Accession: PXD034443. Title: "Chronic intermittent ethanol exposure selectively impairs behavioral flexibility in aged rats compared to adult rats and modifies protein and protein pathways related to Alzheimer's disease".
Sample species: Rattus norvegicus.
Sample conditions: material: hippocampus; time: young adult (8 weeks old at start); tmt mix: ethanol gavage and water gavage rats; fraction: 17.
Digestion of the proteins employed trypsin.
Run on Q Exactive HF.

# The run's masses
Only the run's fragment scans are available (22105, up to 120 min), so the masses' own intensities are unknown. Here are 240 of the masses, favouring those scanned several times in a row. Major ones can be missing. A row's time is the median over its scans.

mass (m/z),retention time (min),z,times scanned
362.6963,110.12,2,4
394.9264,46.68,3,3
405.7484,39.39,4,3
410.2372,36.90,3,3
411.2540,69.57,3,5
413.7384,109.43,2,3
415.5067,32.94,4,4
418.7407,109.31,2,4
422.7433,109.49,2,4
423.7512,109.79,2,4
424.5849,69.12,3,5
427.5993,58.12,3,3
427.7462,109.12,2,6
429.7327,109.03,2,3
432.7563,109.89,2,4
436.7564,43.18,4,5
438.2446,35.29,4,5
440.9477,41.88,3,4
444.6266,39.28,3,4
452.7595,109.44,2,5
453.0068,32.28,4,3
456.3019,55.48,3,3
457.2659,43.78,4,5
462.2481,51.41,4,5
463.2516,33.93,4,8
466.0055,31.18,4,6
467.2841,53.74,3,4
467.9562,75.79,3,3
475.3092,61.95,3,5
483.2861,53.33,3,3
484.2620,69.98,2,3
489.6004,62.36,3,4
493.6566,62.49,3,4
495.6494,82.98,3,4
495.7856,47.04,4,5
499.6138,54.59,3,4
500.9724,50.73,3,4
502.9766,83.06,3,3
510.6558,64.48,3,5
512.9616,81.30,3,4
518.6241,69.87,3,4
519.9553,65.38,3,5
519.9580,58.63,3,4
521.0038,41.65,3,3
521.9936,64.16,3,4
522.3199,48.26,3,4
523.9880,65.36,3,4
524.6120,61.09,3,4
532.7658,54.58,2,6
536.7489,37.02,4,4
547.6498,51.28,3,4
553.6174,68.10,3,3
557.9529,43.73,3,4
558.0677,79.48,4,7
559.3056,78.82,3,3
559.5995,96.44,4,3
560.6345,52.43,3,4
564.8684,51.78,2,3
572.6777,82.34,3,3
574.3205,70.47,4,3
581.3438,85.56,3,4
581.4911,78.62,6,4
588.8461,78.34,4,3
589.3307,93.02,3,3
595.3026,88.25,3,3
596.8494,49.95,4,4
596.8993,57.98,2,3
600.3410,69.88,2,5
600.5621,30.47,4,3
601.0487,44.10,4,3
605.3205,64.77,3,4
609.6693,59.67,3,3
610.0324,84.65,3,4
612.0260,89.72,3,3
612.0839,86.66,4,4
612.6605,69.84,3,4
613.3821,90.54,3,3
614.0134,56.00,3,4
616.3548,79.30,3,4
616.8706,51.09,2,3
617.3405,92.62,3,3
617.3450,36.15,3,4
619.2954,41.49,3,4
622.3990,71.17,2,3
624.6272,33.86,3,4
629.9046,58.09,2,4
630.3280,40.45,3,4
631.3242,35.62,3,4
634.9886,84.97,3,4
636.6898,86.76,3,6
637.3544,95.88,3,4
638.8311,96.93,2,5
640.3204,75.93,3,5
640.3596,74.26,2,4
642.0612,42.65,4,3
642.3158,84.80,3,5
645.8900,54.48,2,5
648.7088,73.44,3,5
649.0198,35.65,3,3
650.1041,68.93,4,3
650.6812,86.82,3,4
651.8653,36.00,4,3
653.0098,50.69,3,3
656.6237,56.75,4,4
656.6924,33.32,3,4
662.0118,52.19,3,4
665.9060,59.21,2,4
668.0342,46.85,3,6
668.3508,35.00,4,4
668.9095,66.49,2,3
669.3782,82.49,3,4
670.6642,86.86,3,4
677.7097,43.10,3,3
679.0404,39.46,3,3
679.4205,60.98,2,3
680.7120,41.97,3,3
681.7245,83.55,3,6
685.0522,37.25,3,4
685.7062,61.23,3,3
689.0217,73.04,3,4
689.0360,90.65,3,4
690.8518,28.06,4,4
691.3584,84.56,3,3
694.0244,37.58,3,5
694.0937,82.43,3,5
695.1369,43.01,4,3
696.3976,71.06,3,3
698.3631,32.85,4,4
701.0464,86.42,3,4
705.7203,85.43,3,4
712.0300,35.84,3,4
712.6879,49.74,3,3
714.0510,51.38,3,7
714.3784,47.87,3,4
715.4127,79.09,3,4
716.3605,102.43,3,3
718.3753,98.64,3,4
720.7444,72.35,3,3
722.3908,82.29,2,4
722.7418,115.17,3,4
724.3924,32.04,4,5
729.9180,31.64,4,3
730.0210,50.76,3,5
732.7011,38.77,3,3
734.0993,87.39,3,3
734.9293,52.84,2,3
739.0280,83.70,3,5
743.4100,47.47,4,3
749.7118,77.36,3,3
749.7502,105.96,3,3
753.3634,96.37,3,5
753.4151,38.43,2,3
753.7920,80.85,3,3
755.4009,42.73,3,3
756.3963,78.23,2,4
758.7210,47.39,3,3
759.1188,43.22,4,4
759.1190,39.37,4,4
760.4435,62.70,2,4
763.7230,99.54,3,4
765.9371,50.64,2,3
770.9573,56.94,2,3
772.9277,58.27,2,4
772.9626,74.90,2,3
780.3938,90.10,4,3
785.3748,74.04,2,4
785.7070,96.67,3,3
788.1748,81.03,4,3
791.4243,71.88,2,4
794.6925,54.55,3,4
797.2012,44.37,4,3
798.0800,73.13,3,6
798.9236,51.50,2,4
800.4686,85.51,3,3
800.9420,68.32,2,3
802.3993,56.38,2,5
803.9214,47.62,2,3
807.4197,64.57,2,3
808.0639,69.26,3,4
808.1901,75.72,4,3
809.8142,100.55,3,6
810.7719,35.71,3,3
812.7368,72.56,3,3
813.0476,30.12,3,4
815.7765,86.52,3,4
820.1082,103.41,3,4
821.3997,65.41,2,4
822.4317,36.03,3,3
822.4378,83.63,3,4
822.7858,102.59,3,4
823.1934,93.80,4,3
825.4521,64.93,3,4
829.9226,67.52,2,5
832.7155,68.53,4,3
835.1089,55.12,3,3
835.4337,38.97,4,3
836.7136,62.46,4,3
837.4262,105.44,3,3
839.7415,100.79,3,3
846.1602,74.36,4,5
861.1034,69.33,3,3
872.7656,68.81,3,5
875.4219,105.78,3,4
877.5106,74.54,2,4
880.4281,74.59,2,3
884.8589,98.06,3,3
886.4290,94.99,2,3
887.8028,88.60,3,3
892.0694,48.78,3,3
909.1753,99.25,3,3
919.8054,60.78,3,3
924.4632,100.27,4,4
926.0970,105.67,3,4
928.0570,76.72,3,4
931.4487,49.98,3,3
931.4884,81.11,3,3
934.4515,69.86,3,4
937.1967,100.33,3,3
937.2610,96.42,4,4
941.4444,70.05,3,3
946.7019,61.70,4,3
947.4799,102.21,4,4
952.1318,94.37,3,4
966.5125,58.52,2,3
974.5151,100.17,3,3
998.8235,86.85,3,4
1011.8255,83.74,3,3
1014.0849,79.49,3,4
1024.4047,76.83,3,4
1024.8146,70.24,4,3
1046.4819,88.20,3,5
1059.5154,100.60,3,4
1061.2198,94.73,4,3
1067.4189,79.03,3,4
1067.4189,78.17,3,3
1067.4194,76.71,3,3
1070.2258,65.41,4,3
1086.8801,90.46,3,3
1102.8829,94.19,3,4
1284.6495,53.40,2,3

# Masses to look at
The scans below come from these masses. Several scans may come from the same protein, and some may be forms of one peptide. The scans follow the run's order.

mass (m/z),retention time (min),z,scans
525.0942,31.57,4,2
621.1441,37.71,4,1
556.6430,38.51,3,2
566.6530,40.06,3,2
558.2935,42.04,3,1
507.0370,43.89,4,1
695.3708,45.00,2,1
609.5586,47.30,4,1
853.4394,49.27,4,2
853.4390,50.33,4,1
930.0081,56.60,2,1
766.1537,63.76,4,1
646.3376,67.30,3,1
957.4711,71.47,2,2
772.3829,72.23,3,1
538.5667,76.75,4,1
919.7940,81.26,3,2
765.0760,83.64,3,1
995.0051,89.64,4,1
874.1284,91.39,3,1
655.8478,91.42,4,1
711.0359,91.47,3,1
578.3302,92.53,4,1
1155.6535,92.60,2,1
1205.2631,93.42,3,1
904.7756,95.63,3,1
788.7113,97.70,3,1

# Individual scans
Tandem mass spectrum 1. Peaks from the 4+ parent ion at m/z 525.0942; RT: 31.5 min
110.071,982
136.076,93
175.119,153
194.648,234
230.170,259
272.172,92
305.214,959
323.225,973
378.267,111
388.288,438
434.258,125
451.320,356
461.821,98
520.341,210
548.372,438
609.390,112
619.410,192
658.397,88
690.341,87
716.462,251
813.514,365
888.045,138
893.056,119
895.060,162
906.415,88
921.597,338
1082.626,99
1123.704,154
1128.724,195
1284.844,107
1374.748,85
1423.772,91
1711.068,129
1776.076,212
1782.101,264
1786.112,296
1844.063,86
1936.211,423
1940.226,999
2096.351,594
Peak labels:
305.214,tag ion
451.320,y1
619.410,y3
716.462,y4
813.514,y5
1284.844,b3
Match: [TMTpro]-DK[TMTpro]K[TMTpro]PPPAK[TMTpro] (confidence 0.90)

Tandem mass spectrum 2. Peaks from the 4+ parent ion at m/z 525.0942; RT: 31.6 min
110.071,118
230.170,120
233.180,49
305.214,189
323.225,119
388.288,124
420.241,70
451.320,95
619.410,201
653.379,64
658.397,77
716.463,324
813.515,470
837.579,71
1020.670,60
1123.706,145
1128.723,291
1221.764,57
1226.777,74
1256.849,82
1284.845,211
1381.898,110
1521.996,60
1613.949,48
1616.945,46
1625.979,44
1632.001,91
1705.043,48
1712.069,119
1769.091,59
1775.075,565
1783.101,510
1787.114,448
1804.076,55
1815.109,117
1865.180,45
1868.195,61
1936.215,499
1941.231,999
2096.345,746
Same precursor as scan 1 and at about the same time. Recurring here: scan 1's b3, y1, y3, y4 and y5.
Peak labels:
305.214,tag ion
420.241,b1
451.320,y1
619.410,y3
716.463,y4
813.515,y5
1256.849,a3
1284.845,b3
1381.898,b4
Match: [TMTpro]-DK[TMTpro]K[TMTpro]PPPAK[TMTpro] (confidence 0.99)

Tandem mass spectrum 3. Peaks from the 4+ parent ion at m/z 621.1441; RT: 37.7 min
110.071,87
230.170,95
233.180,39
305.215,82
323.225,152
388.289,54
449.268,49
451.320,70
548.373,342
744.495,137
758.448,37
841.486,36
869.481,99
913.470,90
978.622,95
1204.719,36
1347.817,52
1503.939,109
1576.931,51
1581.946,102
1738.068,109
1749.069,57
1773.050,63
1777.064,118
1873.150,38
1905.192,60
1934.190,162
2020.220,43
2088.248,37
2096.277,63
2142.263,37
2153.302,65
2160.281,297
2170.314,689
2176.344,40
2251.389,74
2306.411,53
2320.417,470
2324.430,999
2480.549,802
Peak labels:
305.215,tag ion
449.268,b2
451.320,y1
548.373,y2
744.495,y4
978.622,b4
1204.719,b6
1503.939,y8
1738.068,b8
1934.190,b10
Match: [TMTpro]-GSPK[TMTpro]PETK[TMTpro]PVPK[TMTpro] (confidence 0.99)

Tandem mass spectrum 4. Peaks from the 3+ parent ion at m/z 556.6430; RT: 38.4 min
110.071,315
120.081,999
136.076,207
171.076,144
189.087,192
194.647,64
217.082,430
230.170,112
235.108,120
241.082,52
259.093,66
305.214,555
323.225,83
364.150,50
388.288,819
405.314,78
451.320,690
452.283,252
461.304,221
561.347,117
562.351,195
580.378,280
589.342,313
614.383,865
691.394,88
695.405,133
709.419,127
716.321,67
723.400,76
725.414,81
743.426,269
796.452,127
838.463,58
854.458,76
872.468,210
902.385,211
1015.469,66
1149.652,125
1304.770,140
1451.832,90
Peak labels:
120.081,imm F
136.076,imm Y
189.087,a2
217.082,b2
241.082,internal-EE-H2O
259.093,internal-EE
305.214,tag ion
364.150,b3
451.320,y1
562.351,internal-K[TMTpro]E
580.378,internal-FK[TMTpro]
614.383,y2
691.394,internal-K[TMTpro]EE
695.405,internal-DFK[TMTpro]
709.419,internal-FK[TMTpro]E
725.414,y3-H2O
743.426,y3
796.452,b4
838.463,internal-FK[TMTpro]EE
854.458,y4-H2O
872.468,y4
1304.770,y5
1451.832,y6
Match: TDFK[TMTpro]EEYK[TMTpro] (confidence 0.99)

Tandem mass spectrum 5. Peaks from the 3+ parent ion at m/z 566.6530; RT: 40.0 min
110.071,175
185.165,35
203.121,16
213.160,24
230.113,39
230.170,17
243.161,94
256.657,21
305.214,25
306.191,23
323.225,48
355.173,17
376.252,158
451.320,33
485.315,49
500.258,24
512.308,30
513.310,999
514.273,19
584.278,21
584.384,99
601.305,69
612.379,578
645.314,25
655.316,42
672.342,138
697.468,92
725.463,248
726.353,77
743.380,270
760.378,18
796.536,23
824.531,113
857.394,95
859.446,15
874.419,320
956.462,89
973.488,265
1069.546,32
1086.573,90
Peak labels:
110.071,imm H
185.165,internal-VI-CO
213.160,internal-VI
230.113,y2
305.214,tag ion
376.252,b1
485.315,a2
500.258,y4
513.310,b2
584.278,y5-NH3
584.384,a3
601.305,y5
612.379,b3
655.316,y6-NH3
672.342,y6
697.468,a4
725.463,b4
726.353,y7-NH3
743.380,y7
796.536,a5
824.531,b5
857.394,y8-NH3
874.419,y8
956.462,y9-NH3
973.488,y9
1069.546,y10-NH3
1086.573,y10
Match: [TMTpro]-AHVIVMAATNRPN (confidence 0.99)

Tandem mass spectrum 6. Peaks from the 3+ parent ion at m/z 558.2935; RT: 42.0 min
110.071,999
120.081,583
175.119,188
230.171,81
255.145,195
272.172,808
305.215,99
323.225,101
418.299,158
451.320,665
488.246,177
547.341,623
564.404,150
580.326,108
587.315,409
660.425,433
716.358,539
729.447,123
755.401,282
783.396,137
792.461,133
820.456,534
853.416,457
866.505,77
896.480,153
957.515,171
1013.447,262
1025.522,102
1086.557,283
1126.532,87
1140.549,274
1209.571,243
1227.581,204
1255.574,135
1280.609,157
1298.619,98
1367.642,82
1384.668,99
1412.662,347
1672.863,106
Peak labels:
110.071,imm H
175.119,y1
255.145,y2-NH3
272.172,y2
305.215,tag ion
418.299,b1
488.246,y4
547.341,b2
587.315,y5
660.425,b3
716.358,y6
792.461,a4
820.456,b4
853.416,y7
957.515,b5
1013.447,y8
1086.557,b6
1126.532,y9
1255.574,y10
1672.863,precursor
Match: [TMTpro]-LEIC[Carbamidomethyl]HEVSEPR (confidence 0.99)

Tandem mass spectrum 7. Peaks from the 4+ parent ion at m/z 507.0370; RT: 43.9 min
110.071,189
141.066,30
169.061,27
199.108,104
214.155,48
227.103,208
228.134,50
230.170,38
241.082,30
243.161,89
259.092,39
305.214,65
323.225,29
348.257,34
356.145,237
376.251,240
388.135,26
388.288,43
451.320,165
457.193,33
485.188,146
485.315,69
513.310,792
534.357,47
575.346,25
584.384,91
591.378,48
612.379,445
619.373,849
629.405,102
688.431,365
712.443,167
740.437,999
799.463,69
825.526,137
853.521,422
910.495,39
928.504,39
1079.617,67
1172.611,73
Peak labels:
110.071,imm H
141.066,internal-T[Dehydrated]G
199.108,internal-PE-CO
227.103,internal-PE
228.134,internal-VQ
241.082,internal-EE-H2O
259.092,internal-EE
305.214,tag ion
348.257,a1
356.145,internal-PEE
376.251,b1
388.135,internal-EEE
451.320,y1
485.188,internal-PEEE
485.315,a2
513.310,b2
584.384,a3
591.378,y3
612.379,b3
688.431,y4
712.443,a4
740.437,b4
799.463,y5-H2O
825.526,a5
853.521,b5
928.504,y6-H2O
1079.617,b7
1172.611,y8
Match: [TMTpro]-AHVQIPEEEPT[Dehydrated]GK[TMTpro] (confidence 0.85); another sequence or form (confidence 0.15)

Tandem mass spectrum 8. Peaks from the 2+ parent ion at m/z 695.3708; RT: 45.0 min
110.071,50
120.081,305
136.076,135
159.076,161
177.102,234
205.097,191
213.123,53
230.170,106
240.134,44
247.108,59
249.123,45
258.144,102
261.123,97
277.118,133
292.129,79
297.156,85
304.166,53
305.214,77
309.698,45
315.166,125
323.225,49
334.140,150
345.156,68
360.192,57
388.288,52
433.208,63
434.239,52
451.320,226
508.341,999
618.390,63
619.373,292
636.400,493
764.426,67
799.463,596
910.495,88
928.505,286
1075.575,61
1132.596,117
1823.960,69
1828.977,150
Peak labels:
120.081,imm F
136.076,imm Y
159.076,b2
177.102,internal-GF-CO
205.097,internal-GF
240.134,b3-H2O
249.123,internal-FE-CO
258.144,b3
277.118,internal-FE
292.129,internal-YQ
297.156,b4-H2O
304.166,internal-VGF
305.214,tag ion
315.166,b4
334.140,internal-GFE
433.208,internal-VGFE
451.320,y1
508.341,y2
618.390,y3-H2O
619.373,y3-NH3
636.400,y3
799.463,y4
910.495,y5-H2O
928.505,y5
1075.575,y6
1132.596,y7
Match: SAVGFEYQGK[TMTpro] (confidence 0.99)

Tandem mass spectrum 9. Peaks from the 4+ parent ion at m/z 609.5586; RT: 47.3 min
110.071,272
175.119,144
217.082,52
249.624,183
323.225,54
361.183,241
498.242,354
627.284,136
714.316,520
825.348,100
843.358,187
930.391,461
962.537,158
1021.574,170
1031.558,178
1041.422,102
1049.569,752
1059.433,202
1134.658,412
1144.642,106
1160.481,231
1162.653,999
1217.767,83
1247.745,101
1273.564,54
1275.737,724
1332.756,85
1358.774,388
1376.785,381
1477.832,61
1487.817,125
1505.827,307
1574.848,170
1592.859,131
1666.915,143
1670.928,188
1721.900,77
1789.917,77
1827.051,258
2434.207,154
Peak labels:
110.071,imm H
175.119,y1
217.082,internal-ES
249.624,y4++
361.183,y3
498.242,y4
627.284,y5
714.316,y6
825.348,y7-H2O
843.358,y7
930.391,y8
962.537,b5
1021.574,a6
1031.558,b6-H2O
1041.422,y9-H2O
1049.569,b6
1059.433,y9
1134.658,a7
1144.642,b7-H2O
1160.481,y10
1162.653,b7
1247.745,a8
1273.564,y11
1275.737,b8
1358.774,b9-H2O
1376.785,b9
1477.832,a10
1487.817,b10-H2O
1505.827,b10
1574.848,b11-H2O
1592.859,b11
1721.900,b12
Match: [TMTpro]-RPEFQSLLTESESEHGER (confidence 0.99)

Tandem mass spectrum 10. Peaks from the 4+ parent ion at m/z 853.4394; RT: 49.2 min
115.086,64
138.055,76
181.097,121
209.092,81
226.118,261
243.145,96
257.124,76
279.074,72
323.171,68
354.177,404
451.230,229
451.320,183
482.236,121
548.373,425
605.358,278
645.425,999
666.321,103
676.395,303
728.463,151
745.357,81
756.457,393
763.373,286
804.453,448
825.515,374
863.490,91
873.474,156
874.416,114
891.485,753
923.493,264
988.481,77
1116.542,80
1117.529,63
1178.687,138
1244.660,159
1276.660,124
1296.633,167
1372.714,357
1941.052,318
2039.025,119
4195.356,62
Peak labels:
226.118,internal-PQ
257.124,internal-QQ
279.074,internal-PT[Phospho]
323.171,internal-QPP
354.177,internal-PQQ
451.230,internal-QQPP
451.320,y1
482.236,internal-PQQQ
548.373,y2
605.358,b4
645.425,y3
666.321,internal-PQQPSQ
676.395,b5
728.463,y4-H3PO4
804.453,b6
825.515,y5-H3PO4
863.490,a7
873.474,b7-H2O
891.485,b7
923.493,y5
1178.687,y8-H3PO4
1244.660,b10
1276.660,y8
1372.714,b11
1941.052,y15-H3PO4
2039.025,y15
Match: [TMTpro]-GSGVAQSPQQQPPQQPSQPQQPT[Phospho]PPK[TMTpro] (confidence 0.90)

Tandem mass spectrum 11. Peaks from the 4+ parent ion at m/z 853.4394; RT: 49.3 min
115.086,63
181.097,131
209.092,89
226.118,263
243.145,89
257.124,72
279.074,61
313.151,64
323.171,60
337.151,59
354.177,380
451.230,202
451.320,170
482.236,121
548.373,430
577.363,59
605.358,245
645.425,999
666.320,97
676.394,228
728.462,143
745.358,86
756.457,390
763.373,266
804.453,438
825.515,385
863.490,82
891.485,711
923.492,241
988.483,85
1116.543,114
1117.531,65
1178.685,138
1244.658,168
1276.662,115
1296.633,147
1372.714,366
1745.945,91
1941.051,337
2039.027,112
The same precursor as scan 10 and at about the same time. Recurring here: that scan's b10, b11, y1, y2, y3, y5, y8 and y15.
Peak labels:
226.118,internal-PQ
257.124,internal-QQ
279.074,internal-PT[Phospho]
313.151,internal-QSP
323.171,internal-QPP
354.177,internal-PQQ
451.230,internal-QQPP
451.320,y1
482.236,internal-PQQQ
548.373,y2
577.363,a4
605.358,b4
645.425,y3
666.320,internal-PQQPSQ
676.394,b5
728.462,y4-H3PO4
804.453,b6
825.515,y5-H3PO4
863.490,a7
891.485,b7
923.492,y5
1178.685,y8-H3PO4
1244.658,b10
1276.662,y8
1372.714,b11
1941.051,y15-H3PO4
2039.027,y15
Match: [TMTpro]-GSGVAQSPQQQPPQQPSQPQQPT[Phospho]PPK[TMTpro] (confidence 0.90)

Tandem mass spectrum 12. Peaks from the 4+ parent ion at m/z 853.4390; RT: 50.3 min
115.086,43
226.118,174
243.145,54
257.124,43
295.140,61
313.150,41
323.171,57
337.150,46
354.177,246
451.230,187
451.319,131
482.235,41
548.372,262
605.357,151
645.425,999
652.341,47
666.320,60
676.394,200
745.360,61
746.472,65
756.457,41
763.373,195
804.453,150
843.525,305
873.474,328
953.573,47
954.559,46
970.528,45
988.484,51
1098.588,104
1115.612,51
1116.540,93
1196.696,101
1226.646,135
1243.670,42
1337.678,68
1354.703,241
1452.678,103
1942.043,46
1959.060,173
Same precursor as scan 10. A modification may sit on another residue here, which would move the fragments between the two sites. Shared peaks include scan 10's b4, b5, b6, y1, y2 and y3.
Peak labels:
226.118,internal-PQ
257.124,internal-QQ
295.140,internal-QPS-H2O
313.150,internal-QPS
323.171,internal-QPP
354.177,internal-PQQ
451.230,internal-QQPP
451.319,y1
482.235,internal-PQQQ
548.372,y2
605.357,b4
645.425,y3
666.320,internal-PQQPSQ
676.394,b5
746.472,y4
804.453,b6
843.525,y5
873.474,b7-H3PO4
953.573,y6-H2O
954.559,y6-NH3
970.528,b8-H3PO4
1098.588,b9-H3PO4
1196.696,y8
1226.646,b10-H3PO4
1354.703,b11-H3PO4
1452.678,b11
1942.043,y15-NH3
1959.060,y15
Match: [TMTpro]-GSGVAQS[Phospho]PQQQPPQQPSQPQQPTPPK[TMTpro] (confidence 0.98)

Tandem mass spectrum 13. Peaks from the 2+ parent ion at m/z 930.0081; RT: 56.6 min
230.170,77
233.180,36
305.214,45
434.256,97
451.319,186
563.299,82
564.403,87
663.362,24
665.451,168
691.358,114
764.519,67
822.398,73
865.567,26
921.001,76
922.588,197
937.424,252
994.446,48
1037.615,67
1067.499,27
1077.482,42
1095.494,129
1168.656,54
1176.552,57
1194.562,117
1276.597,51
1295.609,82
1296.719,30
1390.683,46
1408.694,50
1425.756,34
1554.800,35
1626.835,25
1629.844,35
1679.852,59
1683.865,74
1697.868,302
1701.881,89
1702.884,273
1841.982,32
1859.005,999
Peak labels:
305.214,tag ion
434.256,b1
451.319,y1
563.299,b2
564.403,y2
663.362,a3
665.451,y3
691.358,b3
764.519,y4
822.398,b4
865.567,y5
921.001,precursor-H2O++
922.588,y6
937.424,b5
994.446,b6
1037.615,y7
1067.499,a7
1077.482,b7-H2O
1095.494,b7
1168.656,y8
1176.552,b8-H2O
1194.562,b8
1295.609,b9
1296.719,y9
1390.683,b10-H2O
1408.694,b10
1425.756,y10
1859.005,precursor
Match: [TMTpro]-EEQMDGTVTLK[TMTpro] (confidence 0.99)

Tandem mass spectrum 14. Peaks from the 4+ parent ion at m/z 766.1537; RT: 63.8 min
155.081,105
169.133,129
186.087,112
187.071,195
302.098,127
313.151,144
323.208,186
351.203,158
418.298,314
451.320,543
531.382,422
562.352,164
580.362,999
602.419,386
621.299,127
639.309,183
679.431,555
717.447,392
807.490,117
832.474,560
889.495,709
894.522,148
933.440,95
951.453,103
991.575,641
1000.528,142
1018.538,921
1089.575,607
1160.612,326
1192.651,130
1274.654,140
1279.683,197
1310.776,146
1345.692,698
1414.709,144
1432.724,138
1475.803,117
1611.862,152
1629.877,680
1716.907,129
Peak labels:
155.081,internal-PG
186.087,internal-AN
187.071,internal-AD
302.098,internal-ADD
313.151,internal-PSQ
351.203,internal-PGPV
418.298,b1
451.320,y1
531.382,b2
562.352,y2-H2O
580.362,y2
602.419,b3
679.431,y3
717.447,b4
807.490,y4
832.474,b5
889.495,b6
894.522,y5
991.575,y6
1000.528,b7-H2O
1018.538,b7
1089.575,b8
1160.612,b9
1192.651,y9
1274.654,b10
1279.683,y10
1345.692,b11
1414.709,b12-H2O
1432.724,b12
1475.803,y12
1611.862,y14-H2O
1629.877,y14
1716.907,y15
Match: [TMTpro]-IIADDGEAANASPGPVSGGSPSQVEK[TMTpro] (confidence 0.99)

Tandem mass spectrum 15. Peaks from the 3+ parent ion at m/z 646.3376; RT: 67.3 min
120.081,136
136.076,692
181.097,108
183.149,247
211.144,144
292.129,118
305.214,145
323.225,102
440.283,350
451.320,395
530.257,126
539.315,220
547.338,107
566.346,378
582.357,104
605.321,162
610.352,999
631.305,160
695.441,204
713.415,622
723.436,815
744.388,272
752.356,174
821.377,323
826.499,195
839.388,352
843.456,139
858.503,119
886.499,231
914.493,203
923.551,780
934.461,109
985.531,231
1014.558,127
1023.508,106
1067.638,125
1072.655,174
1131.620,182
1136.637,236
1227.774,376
Peak labels:
305.214,tag ion
530.257,y4
605.321,b3
631.305,y5
744.388,y6
752.356,b4
821.377,b5-H2O
839.388,b5
843.456,y7
914.493,y8
934.461,b6-H2O
985.531,y9
1023.508,b7
Match: [TMTpro]-QGDM[Oxidation]SLAAVLTPEER (confidence 0.99)
Likely co-fragmented peptide: [TMTpro]-YAALYQPLFDK[TMTpro] (3+), giving y1 451.320, b2 539.315, y2 566.346, b3 610.352, y3 713.415, b4 723.436, y4 826.499, b5 886.499, y5 923.551, b6 1014.558

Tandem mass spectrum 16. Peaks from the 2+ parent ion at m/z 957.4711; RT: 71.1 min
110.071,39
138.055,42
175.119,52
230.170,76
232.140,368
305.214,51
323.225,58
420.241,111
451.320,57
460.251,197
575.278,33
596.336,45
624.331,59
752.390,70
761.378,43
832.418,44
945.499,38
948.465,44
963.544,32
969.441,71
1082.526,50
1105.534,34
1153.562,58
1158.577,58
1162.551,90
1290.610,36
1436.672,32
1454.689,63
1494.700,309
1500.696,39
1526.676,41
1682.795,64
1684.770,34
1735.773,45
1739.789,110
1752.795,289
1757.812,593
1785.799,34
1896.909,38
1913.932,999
Peak labels:
175.119,y1
232.140,y2
305.214,tag ion
420.241,b1
460.251,y4
575.278,y5
596.336,a3
624.331,b3
752.390,b4
761.378,y7
832.418,y8
945.499,y9
948.465,precursor-H2O++
969.441,b6
1082.526,b7
1105.534,y10
1153.562,b8
1162.551,y11
1290.610,y12
1436.672,b11-H2O
1454.689,b11
1494.700,y14
1682.795,b13
1913.932,precursor
Match: [TMTpro]-DGFQGC[Carbamidomethyl]LASVDLN[Deamidated]GR (confidence 0.99)

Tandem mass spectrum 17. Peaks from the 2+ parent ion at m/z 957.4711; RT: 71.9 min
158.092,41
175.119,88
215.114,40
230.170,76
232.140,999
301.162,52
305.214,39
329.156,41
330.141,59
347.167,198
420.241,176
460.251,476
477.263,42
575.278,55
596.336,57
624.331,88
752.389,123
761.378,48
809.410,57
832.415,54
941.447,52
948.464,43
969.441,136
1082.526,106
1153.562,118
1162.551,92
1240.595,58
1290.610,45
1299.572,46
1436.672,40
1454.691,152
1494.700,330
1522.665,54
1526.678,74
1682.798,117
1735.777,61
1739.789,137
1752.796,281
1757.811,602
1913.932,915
The same precursor as scan 16. Recurring here: scan 16's y2, y4, y5, y7, y8, y11, y12 and y14.
Peak labels:
158.092,y1-NH3
175.119,y1
215.114,y2-NH3
232.140,y2
305.214,tag ion
329.156,y3-H2O
330.141,y3-NH3
347.167,y3
420.241,b1
460.251,y4
477.263,b2
575.278,y5
596.336,a3
624.331,b3
752.389,b4
761.378,y7
809.410,b5
832.415,y8
941.447,a6
948.464,precursor-H2O++
969.441,b6
1082.526,b7
1153.562,b8
1162.551,y11
1240.595,b9
1290.610,y12
1436.672,b11-H2O
1454.691,b11
1494.700,y14
1682.798,b13
1913.932,precursor
Match: [TMTpro]-DGFQGC[Carbamidomethyl]LASVDLN[Deamidated]GR (confidence 0.99)

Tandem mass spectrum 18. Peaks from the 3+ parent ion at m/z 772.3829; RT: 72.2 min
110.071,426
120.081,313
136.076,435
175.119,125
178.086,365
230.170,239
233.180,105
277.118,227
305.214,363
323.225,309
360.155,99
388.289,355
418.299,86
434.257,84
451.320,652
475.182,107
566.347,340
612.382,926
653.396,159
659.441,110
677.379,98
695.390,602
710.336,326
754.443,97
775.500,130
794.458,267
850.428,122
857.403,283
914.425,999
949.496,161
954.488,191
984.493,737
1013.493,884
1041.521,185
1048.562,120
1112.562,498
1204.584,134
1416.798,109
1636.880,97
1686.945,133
Peak labels: nothing assigned
Match: unassigned

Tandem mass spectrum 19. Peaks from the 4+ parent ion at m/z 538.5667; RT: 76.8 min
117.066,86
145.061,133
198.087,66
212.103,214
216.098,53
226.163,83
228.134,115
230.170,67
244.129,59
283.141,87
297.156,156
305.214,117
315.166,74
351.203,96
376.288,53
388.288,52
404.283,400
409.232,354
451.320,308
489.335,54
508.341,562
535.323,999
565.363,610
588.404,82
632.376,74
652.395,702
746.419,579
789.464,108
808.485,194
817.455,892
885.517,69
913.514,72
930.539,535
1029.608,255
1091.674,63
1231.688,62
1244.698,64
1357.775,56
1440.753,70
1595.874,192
Peak labels:
117.066,internal-SG-CO
145.061,internal-SG
198.087,internal-QS-H2O
212.103,internal-PN
216.098,internal-QS
226.163,y1++
228.134,internal-VQ
244.129,internal-SVG
283.141,internal-PNA
297.156,internal-VQS-H2O
305.214,tag ion
315.166,internal-VQS
376.288,a1
404.283,b1
451.320,y1
508.341,y2
535.323,b2
565.363,y3
632.376,b3
652.395,y4
746.419,b4
789.464,a5
808.485,y6
817.455,b5
913.514,b6-NH3
930.539,b6
1029.608,b7
1244.698,b9
Match: [TMTpro]-VMPNAIVQSVGVSGGK[TMTpro] (confidence 0.99)

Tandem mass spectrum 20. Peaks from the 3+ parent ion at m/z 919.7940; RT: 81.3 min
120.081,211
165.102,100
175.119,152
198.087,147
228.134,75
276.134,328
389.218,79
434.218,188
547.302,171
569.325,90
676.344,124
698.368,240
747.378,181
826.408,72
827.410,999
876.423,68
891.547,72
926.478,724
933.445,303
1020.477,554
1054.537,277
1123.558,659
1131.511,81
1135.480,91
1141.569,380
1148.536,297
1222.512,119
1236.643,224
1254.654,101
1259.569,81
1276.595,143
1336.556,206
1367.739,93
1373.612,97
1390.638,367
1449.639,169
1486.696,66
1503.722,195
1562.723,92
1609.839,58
Peak labels:
175.119,y1
228.134,internal-VQ
434.218,y3
547.302,y4
569.325,b2
676.344,y5
698.368,b3
747.378,y6
827.410,b4
876.423,y7
926.478,b5
933.445,y8
1020.477,y9
1054.537,b6
1123.558,b7-H2O
1131.511,y10-NH3
1141.569,b7
1148.536,y10
1236.643,b8-H2O
1254.654,b8
1259.569,y11-NH3
1276.595,y11
1367.739,b9
1373.612,y12-NH3
1390.638,y12
1486.696,y13-NH3
1503.722,y13
1609.839,b11
Match: [TMTpro]-TYEEVQSIINQQSGEAEIC[Carbamidomethyl]VR (confidence 0.99)

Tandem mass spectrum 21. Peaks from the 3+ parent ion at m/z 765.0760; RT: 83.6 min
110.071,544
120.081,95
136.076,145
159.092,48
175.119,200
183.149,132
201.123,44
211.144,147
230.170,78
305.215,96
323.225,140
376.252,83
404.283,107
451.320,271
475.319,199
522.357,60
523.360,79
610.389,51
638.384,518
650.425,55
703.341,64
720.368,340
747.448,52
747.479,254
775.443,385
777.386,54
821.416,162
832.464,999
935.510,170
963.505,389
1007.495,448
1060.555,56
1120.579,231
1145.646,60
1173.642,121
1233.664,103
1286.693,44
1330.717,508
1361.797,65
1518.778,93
Peak labels:
110.071,imm H
136.076,imm Y
159.092,imm W
175.119,y1
183.149,internal-PL-CO
211.144,internal-PL
305.215,tag ion
376.252,b1
475.319,b2
610.389,a3
638.384,b3
703.341,y6-NH3
720.368,y6
747.448,a4
775.443,b4
821.416,y7
832.464,b5
935.510,a6
963.505,b6
1007.495,y8
1060.555,b7
1120.579,y9
1145.646,a8
1173.642,b8
1233.664,y10
1330.717,y11
1518.778,y13
Match: [TMTpro]-AVYHGMPLIWTPGYLDR (confidence 0.99)

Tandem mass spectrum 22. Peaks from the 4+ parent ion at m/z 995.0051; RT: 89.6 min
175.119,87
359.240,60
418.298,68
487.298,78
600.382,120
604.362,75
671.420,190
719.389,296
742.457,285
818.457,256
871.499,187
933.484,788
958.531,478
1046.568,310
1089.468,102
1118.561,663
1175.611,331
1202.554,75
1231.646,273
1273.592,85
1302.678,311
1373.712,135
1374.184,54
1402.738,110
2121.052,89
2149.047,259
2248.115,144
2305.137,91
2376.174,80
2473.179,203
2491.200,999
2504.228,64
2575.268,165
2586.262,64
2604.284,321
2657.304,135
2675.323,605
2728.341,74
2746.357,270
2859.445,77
Peak labels:
175.119,y1
359.240,y3
418.298,b1
487.298,y4
600.382,y5
604.362,b3
671.420,y6
719.389,b4
742.457,y7
818.457,b5
871.499,y8
933.484,b6
958.531,y9
1046.568,b7
1118.561,y10
1175.611,b8
1231.646,y11
1302.678,y12
1373.712,y13
1402.738,b10
2121.052,a17
2149.047,b17
2248.115,b18
2305.137,b19
2376.174,b20
2473.179,b21-H2O
2491.200,b21
2504.228,y24
2575.268,y25
2586.262,b22-H2O
2604.284,b22
2657.304,b23-H2O
2675.323,b23
2728.341,b24-H2O
2746.357,b24
2859.445,b25
Match: [TMTpro]-LADDVDLEQVANETHGHVGADLAALC[Carbamidomethyl]SEAALQAIR (confidence 0.99)

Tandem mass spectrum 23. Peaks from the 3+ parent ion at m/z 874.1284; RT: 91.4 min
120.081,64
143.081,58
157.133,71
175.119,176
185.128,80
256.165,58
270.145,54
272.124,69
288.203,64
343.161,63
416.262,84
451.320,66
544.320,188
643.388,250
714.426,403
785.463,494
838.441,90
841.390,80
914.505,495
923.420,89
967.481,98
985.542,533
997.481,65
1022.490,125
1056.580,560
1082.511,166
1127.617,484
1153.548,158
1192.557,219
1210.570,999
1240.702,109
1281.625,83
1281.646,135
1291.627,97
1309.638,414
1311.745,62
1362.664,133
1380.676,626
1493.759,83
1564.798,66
Peak labels:
143.081,internal-AA
157.133,internal-AI-CO
175.119,y1
185.128,internal-AI
256.165,internal-AIA
270.145,b3-H2O
272.124,internal-AAE
288.203,y2
343.161,internal-DAGV
416.262,y3
544.320,y4
643.388,y5
714.426,y6
785.463,y7
838.441,b8
914.505,y8
967.481,b9
985.542,y9
1056.580,y10
1082.511,b10
1127.617,y11
1153.548,b11
1192.557,b12-H2O
1210.570,b12
1240.702,y12
1281.646,a13
1291.627,b13-H2O
1309.638,b13
1311.745,y13
1362.664,b14-H2O
1380.676,b14
1493.759,b15
1564.798,b16
Match: TSVAQTHLEDAGVAIAAAEAAVQQLR (confidence 0.99)

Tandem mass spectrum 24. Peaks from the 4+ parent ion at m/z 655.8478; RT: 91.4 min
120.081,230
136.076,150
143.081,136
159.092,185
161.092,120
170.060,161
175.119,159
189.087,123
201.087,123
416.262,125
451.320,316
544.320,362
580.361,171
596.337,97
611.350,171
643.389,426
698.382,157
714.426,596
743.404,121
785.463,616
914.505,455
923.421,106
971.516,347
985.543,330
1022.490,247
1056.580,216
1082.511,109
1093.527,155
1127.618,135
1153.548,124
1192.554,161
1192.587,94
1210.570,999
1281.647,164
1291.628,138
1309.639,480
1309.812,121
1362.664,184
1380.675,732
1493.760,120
Same neutral mass as scan 23, in a different charge state and at about the same time. The peaks in common include that scan's y4, y5, y6, y7, y8, y9, y10 and y11.
Peak labels:
143.081,internal-AA
161.092,a2
175.119,y1
189.087,b2
201.087,internal-AE
416.262,y3
544.320,y4
643.389,y5
714.426,y6
785.463,y7
914.505,y8
985.543,y9
1056.580,y10
1082.511,b10
1127.618,y11
1153.548,b11
1192.554,b12-H2O
1210.570,b12
1281.647,a13
1291.628,b13-H2O
1309.639,b13
1362.664,b14-H2O
1380.675,b14
1493.760,b15
Match: TSVAQTHLEDAGVAIAAAEAAVQQLR (confidence 0.99)

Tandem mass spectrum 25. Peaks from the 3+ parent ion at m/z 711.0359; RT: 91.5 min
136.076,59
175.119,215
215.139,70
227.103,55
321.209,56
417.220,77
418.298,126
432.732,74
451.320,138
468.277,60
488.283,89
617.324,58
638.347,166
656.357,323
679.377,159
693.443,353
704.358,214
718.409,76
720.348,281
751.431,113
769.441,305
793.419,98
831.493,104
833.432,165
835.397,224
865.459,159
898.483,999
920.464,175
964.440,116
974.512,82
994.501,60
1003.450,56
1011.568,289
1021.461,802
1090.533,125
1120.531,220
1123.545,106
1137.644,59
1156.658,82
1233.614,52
Peak labels:
136.076,imm Y
175.119,y1
468.277,b1
488.283,y4
617.324,y5
638.347,b3-H2O
656.357,b3
704.358,y6
751.431,b4-H2O
769.441,b4
835.397,y7
898.483,b5
964.440,y8
1003.450,y9-H2O
1011.568,b6
1021.461,y9
1120.531,y10
1233.614,y11
Match: [TMTpro]-YTSIELVGEMSEVVDR (confidence 0.99)

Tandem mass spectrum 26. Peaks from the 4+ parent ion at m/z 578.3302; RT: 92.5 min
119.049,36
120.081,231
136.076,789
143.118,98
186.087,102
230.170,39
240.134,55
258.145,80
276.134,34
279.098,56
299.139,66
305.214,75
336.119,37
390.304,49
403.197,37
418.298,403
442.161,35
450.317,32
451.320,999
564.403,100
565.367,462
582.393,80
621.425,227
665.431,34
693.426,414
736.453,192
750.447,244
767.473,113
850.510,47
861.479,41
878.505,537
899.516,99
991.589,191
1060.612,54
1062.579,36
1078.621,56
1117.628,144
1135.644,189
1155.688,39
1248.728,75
Peak labels:
120.081,imm F
136.076,imm Y
186.087,internal-QG
240.134,internal-LSG-H2O
258.145,internal-LSG
276.134,internal-FQ
279.098,internal-YD
305.214,tag ion
336.119,internal-YDG
390.304,a1
418.298,b1
442.161,internal-YYD
451.320,y1
564.403,y2
565.367,b2
621.425,y3
665.431,a3
693.426,b3
736.453,y4
750.447,b4
850.510,a5
861.479,b5-NH3
878.505,b5
899.516,y5
991.589,b6
1060.612,b7-H2O
1062.579,y6
1078.621,b7
1117.628,b8-H2O
1135.644,b8
1248.728,b9
Match: [TMTpro]-LFQGQLSGLYYDGLK[TMTpro] (confidence 0.99)

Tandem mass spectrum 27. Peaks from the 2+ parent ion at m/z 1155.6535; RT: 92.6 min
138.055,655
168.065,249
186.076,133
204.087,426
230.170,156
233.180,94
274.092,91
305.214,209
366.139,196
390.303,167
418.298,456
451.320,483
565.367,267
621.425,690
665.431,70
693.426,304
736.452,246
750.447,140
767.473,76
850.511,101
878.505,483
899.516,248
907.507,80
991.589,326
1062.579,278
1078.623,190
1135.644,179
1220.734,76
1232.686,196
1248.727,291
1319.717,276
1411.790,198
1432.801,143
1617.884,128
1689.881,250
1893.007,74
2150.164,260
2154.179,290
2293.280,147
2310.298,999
The same neutral mass as scan 26, in a different charge state and at about the same time. Recurring here: that scan's b7, b8, b9, y1, y3, y4, y5 and y6.
Peak labels:
305.214,tag ion
390.303,a1
418.298,b1
451.320,y1
565.367,b2
621.425,y3
665.431,a3
693.426,b3
736.452,y4
750.447,b4
850.511,a5
878.505,b5
899.516,y5
991.589,b6
1062.579,y6
1078.623,b7
1135.644,b8
1220.734,a9
1232.686,y8
1248.727,b9
1319.717,y9
1411.790,b10
1432.801,y10
1617.884,y12
1689.881,b12
1893.007,y14
2310.298,precursor
Match: [TMTpro]-LFQGQLSGLYYDGLK[TMTpro] (confidence 0.99)

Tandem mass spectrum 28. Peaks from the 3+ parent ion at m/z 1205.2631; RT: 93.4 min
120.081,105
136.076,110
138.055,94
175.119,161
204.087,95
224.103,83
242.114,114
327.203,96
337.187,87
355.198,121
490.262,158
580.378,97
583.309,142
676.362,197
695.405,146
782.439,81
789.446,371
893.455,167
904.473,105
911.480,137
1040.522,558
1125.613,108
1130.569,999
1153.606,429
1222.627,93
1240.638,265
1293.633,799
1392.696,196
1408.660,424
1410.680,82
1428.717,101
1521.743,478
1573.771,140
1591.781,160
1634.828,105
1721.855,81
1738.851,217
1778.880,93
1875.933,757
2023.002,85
Peak labels:
120.081,imm F
136.076,imm Y
175.119,y1
224.103,internal-PGS-H2O
242.114,internal-PGS
355.198,internal-PGSI
490.262,y4
580.378,b2
583.309,internal-PGSIID
676.362,y6
695.405,b3
782.439,b4
789.446,y7
904.473,y8
911.480,b5
1040.522,b6
1125.613,a7
1130.569,y10
1153.606,b7
1222.627,b8-H2O
1240.638,b8
1293.633,y11
1408.660,y12
1428.717,b10
1521.743,y13
1573.771,b11-H2O
1591.781,b11
1634.828,y14
1721.855,y15
1738.851,b12
1778.880,y16
1875.933,y17
2023.002,y18
Match: FK[TMTpro]DSEEISSTYFPGSIIDYPEDISVSLDR (confidence 0.98)

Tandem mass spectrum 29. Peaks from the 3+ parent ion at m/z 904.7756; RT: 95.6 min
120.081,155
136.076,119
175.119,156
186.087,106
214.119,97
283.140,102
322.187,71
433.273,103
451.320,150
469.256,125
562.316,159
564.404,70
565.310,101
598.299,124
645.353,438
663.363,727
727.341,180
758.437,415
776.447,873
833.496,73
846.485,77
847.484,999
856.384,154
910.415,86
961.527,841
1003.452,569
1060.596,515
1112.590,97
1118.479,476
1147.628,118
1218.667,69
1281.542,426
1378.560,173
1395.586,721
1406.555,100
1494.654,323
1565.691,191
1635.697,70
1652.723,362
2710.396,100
Peak labels:
120.081,imm F
136.076,imm Y
175.119,y1
186.087,internal-AN
214.119,internal-NV
322.187,y2
433.273,b1
469.256,y3
562.316,b2
598.299,y4
645.353,b3-H2O
663.363,b3
727.341,y5
758.437,b4-H2O
776.447,b4
847.484,b5
856.384,y6
961.527,b6
1003.452,y7
1060.596,b7
1118.479,y8
1147.628,b8
1218.667,b9
1281.542,y9
1378.560,y10-NH3
1395.586,y10
1494.654,y11
1565.691,y12
1635.697,y13-NH3
1652.723,y13
Match: [TMTpro]-QETLANVSAVNYDFEEEFFR (confidence 0.99)

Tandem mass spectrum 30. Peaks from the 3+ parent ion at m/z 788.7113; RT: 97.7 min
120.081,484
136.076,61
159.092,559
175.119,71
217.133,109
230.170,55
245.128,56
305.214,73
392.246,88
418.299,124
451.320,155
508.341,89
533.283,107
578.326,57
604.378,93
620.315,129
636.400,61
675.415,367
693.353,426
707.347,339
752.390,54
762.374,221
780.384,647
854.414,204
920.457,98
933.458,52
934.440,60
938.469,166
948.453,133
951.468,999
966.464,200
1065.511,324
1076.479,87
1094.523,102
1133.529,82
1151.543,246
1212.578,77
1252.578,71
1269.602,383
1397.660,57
Peak labels:
120.081,imm F
159.092,imm W
175.119,y1
217.133,internal-PF-CO
245.128,internal-PF
305.214,tag ion
392.246,b1
533.283,y5
578.326,b2
620.315,y6
693.353,b3
707.347,y7
752.390,a4
762.374,b4-H2O
780.384,b4
854.414,y8
933.458,y9-H2O
934.440,y9-NH3
938.469,a5
948.453,b5-H2O
951.468,y9
966.464,b5
1065.511,y10
1094.523,b6
1133.529,b7-H2O
1151.543,b7
1212.578,y11
1252.578,y12-NH3
1269.602,y12
1397.660,y13
Match: [TMTpro]-SWDSWQGFNPFSSGGPFR via the M+1 peak (confidence 0.99)

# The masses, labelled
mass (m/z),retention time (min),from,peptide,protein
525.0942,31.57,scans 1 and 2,[TMTpro]-DK[TMTpro]K[TMTpro]PPPAK[TMTpro],Pclo
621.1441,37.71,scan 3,[TMTpro]-GSPK[TMTpro]PETK[TMTpro]PVPK[TMTpro],Pclo
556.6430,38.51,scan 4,TDFK[TMTpro]EEYK[TMTpro],Pclo
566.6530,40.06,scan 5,[TMTpro]-AHVIVMAATNRPN,Vcp
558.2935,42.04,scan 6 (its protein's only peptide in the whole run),[TMTpro]-LEIC[Carbamidomethyl]HEVSEPR,Ston2 (rests on one peptide)
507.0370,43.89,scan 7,[TMTpro]-AHVQIPEEEPT[Dehydrated]GK[TMTpro],Pclo
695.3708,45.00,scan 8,SAVGFEYQGK[TMTpro],Cttn
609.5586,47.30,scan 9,[TMTpro]-RPEFQSLLTESESEHGER,Epm2aip1
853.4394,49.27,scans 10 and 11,[TMTpro]-GSGVAQSPQQQPPQQPSQPQQPT[Phospho]PPK[TMTpro],Pacs1
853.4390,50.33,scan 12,[TMTpro]-GSGVAQS[Phospho]PQQQPPQQPSQPQQPTPPK[TMTpro],Pacs1
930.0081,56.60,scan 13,[TMTpro]-EEQMDGTVTLK[TMTpro],Ddb1
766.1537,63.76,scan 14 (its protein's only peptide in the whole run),[TMTpro]-IIADDGEAANASPGPVSGGSPSQVEK[TMTpro],Sphkap (rests on one peptide)
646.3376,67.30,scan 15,[TMTpro]-QGDM[Oxidation]SLAAVLTPEER,Epm2aip1
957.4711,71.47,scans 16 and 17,[TMTpro]-DGFQGC[Carbamidomethyl]LASVDLN[Deamidated]GR,Nrxn3 (or a close relative)
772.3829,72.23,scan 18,unknown,-
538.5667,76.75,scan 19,[TMTpro]-VMPNAIVQSVGVSGGK[TMTpro],Aifm1
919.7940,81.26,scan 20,[TMTpro]-TYEEVQSIINQQSGEAEIC[Carbamidomethyl]VR,Pclo
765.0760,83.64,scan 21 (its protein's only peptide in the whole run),[TMTpro]-AVYHGMPLIWTPGYLDR,Mrps27 (rests on one peptide)
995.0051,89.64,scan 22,[TMTpro]-LADDVDLEQVANETHGHVGADLAALC[Carbamidomethyl]SEAALQAIR,Vcp
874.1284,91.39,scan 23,TSVAQTHLEDAGVAIAAAEAAVQQLR,Pclo
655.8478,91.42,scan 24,TSVAQTHLEDAGVAIAAAEAAVQQLR,Pclo
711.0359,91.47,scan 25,[TMTpro]-YTSIELVGEMSEVVDR,Tnpo3
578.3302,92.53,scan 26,[TMTpro]-LFQGQLSGLYYDGLK[TMTpro],Nrxn3
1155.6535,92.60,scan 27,[TMTpro]-LFQGQLSGLYYDGLK[TMTpro],Nrxn3
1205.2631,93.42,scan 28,FK[TMTpro]DSEEISSTYFPGSIIDYPEDISVSLDR,Pclo
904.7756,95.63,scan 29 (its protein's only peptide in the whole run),[TMTpro]-QETLANVSAVNYDFEEEFFR,Dapk1 (rests on one peptide)
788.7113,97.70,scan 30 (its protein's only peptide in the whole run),[TMTpro]-SWDSWQGFNPFSSGGPFR via the M+1 peak,Dnajc3 (rests on one peptide)

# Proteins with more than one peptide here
- Scans 1, 2, 3, 4, 7, 20, 23, 24 and 28: 7 peptides of Protein piccolo (Pclo, Q9JKS6). These scans cover residues 138-145, 813-824, 975-982, 1217-1229, 2167-2195, 4513-4533 and 4847-4872 of its 5085 residues.
- Scans 5 and 22: 2 peptides of Transitional endoplasmic reticulum ATPase (Vcp, P46462). These scans cover residues 339-351 and 390-424 of its 806 residues.
- Scans 9 and 15: 2 peptides of RCG25289 (Epm2aip1, A6I3J2). These scans cover residues 83-97 and 316-333 of its 640 residues.
- Scans 16, 17, 26 and 27: 2 peptides of Neurexin-3 (Nrxn3, Q07310). These scans cover residues 1017-1031 and 1262-1276 of its 1578 residues. 1 of the peptides could also come from a close relative.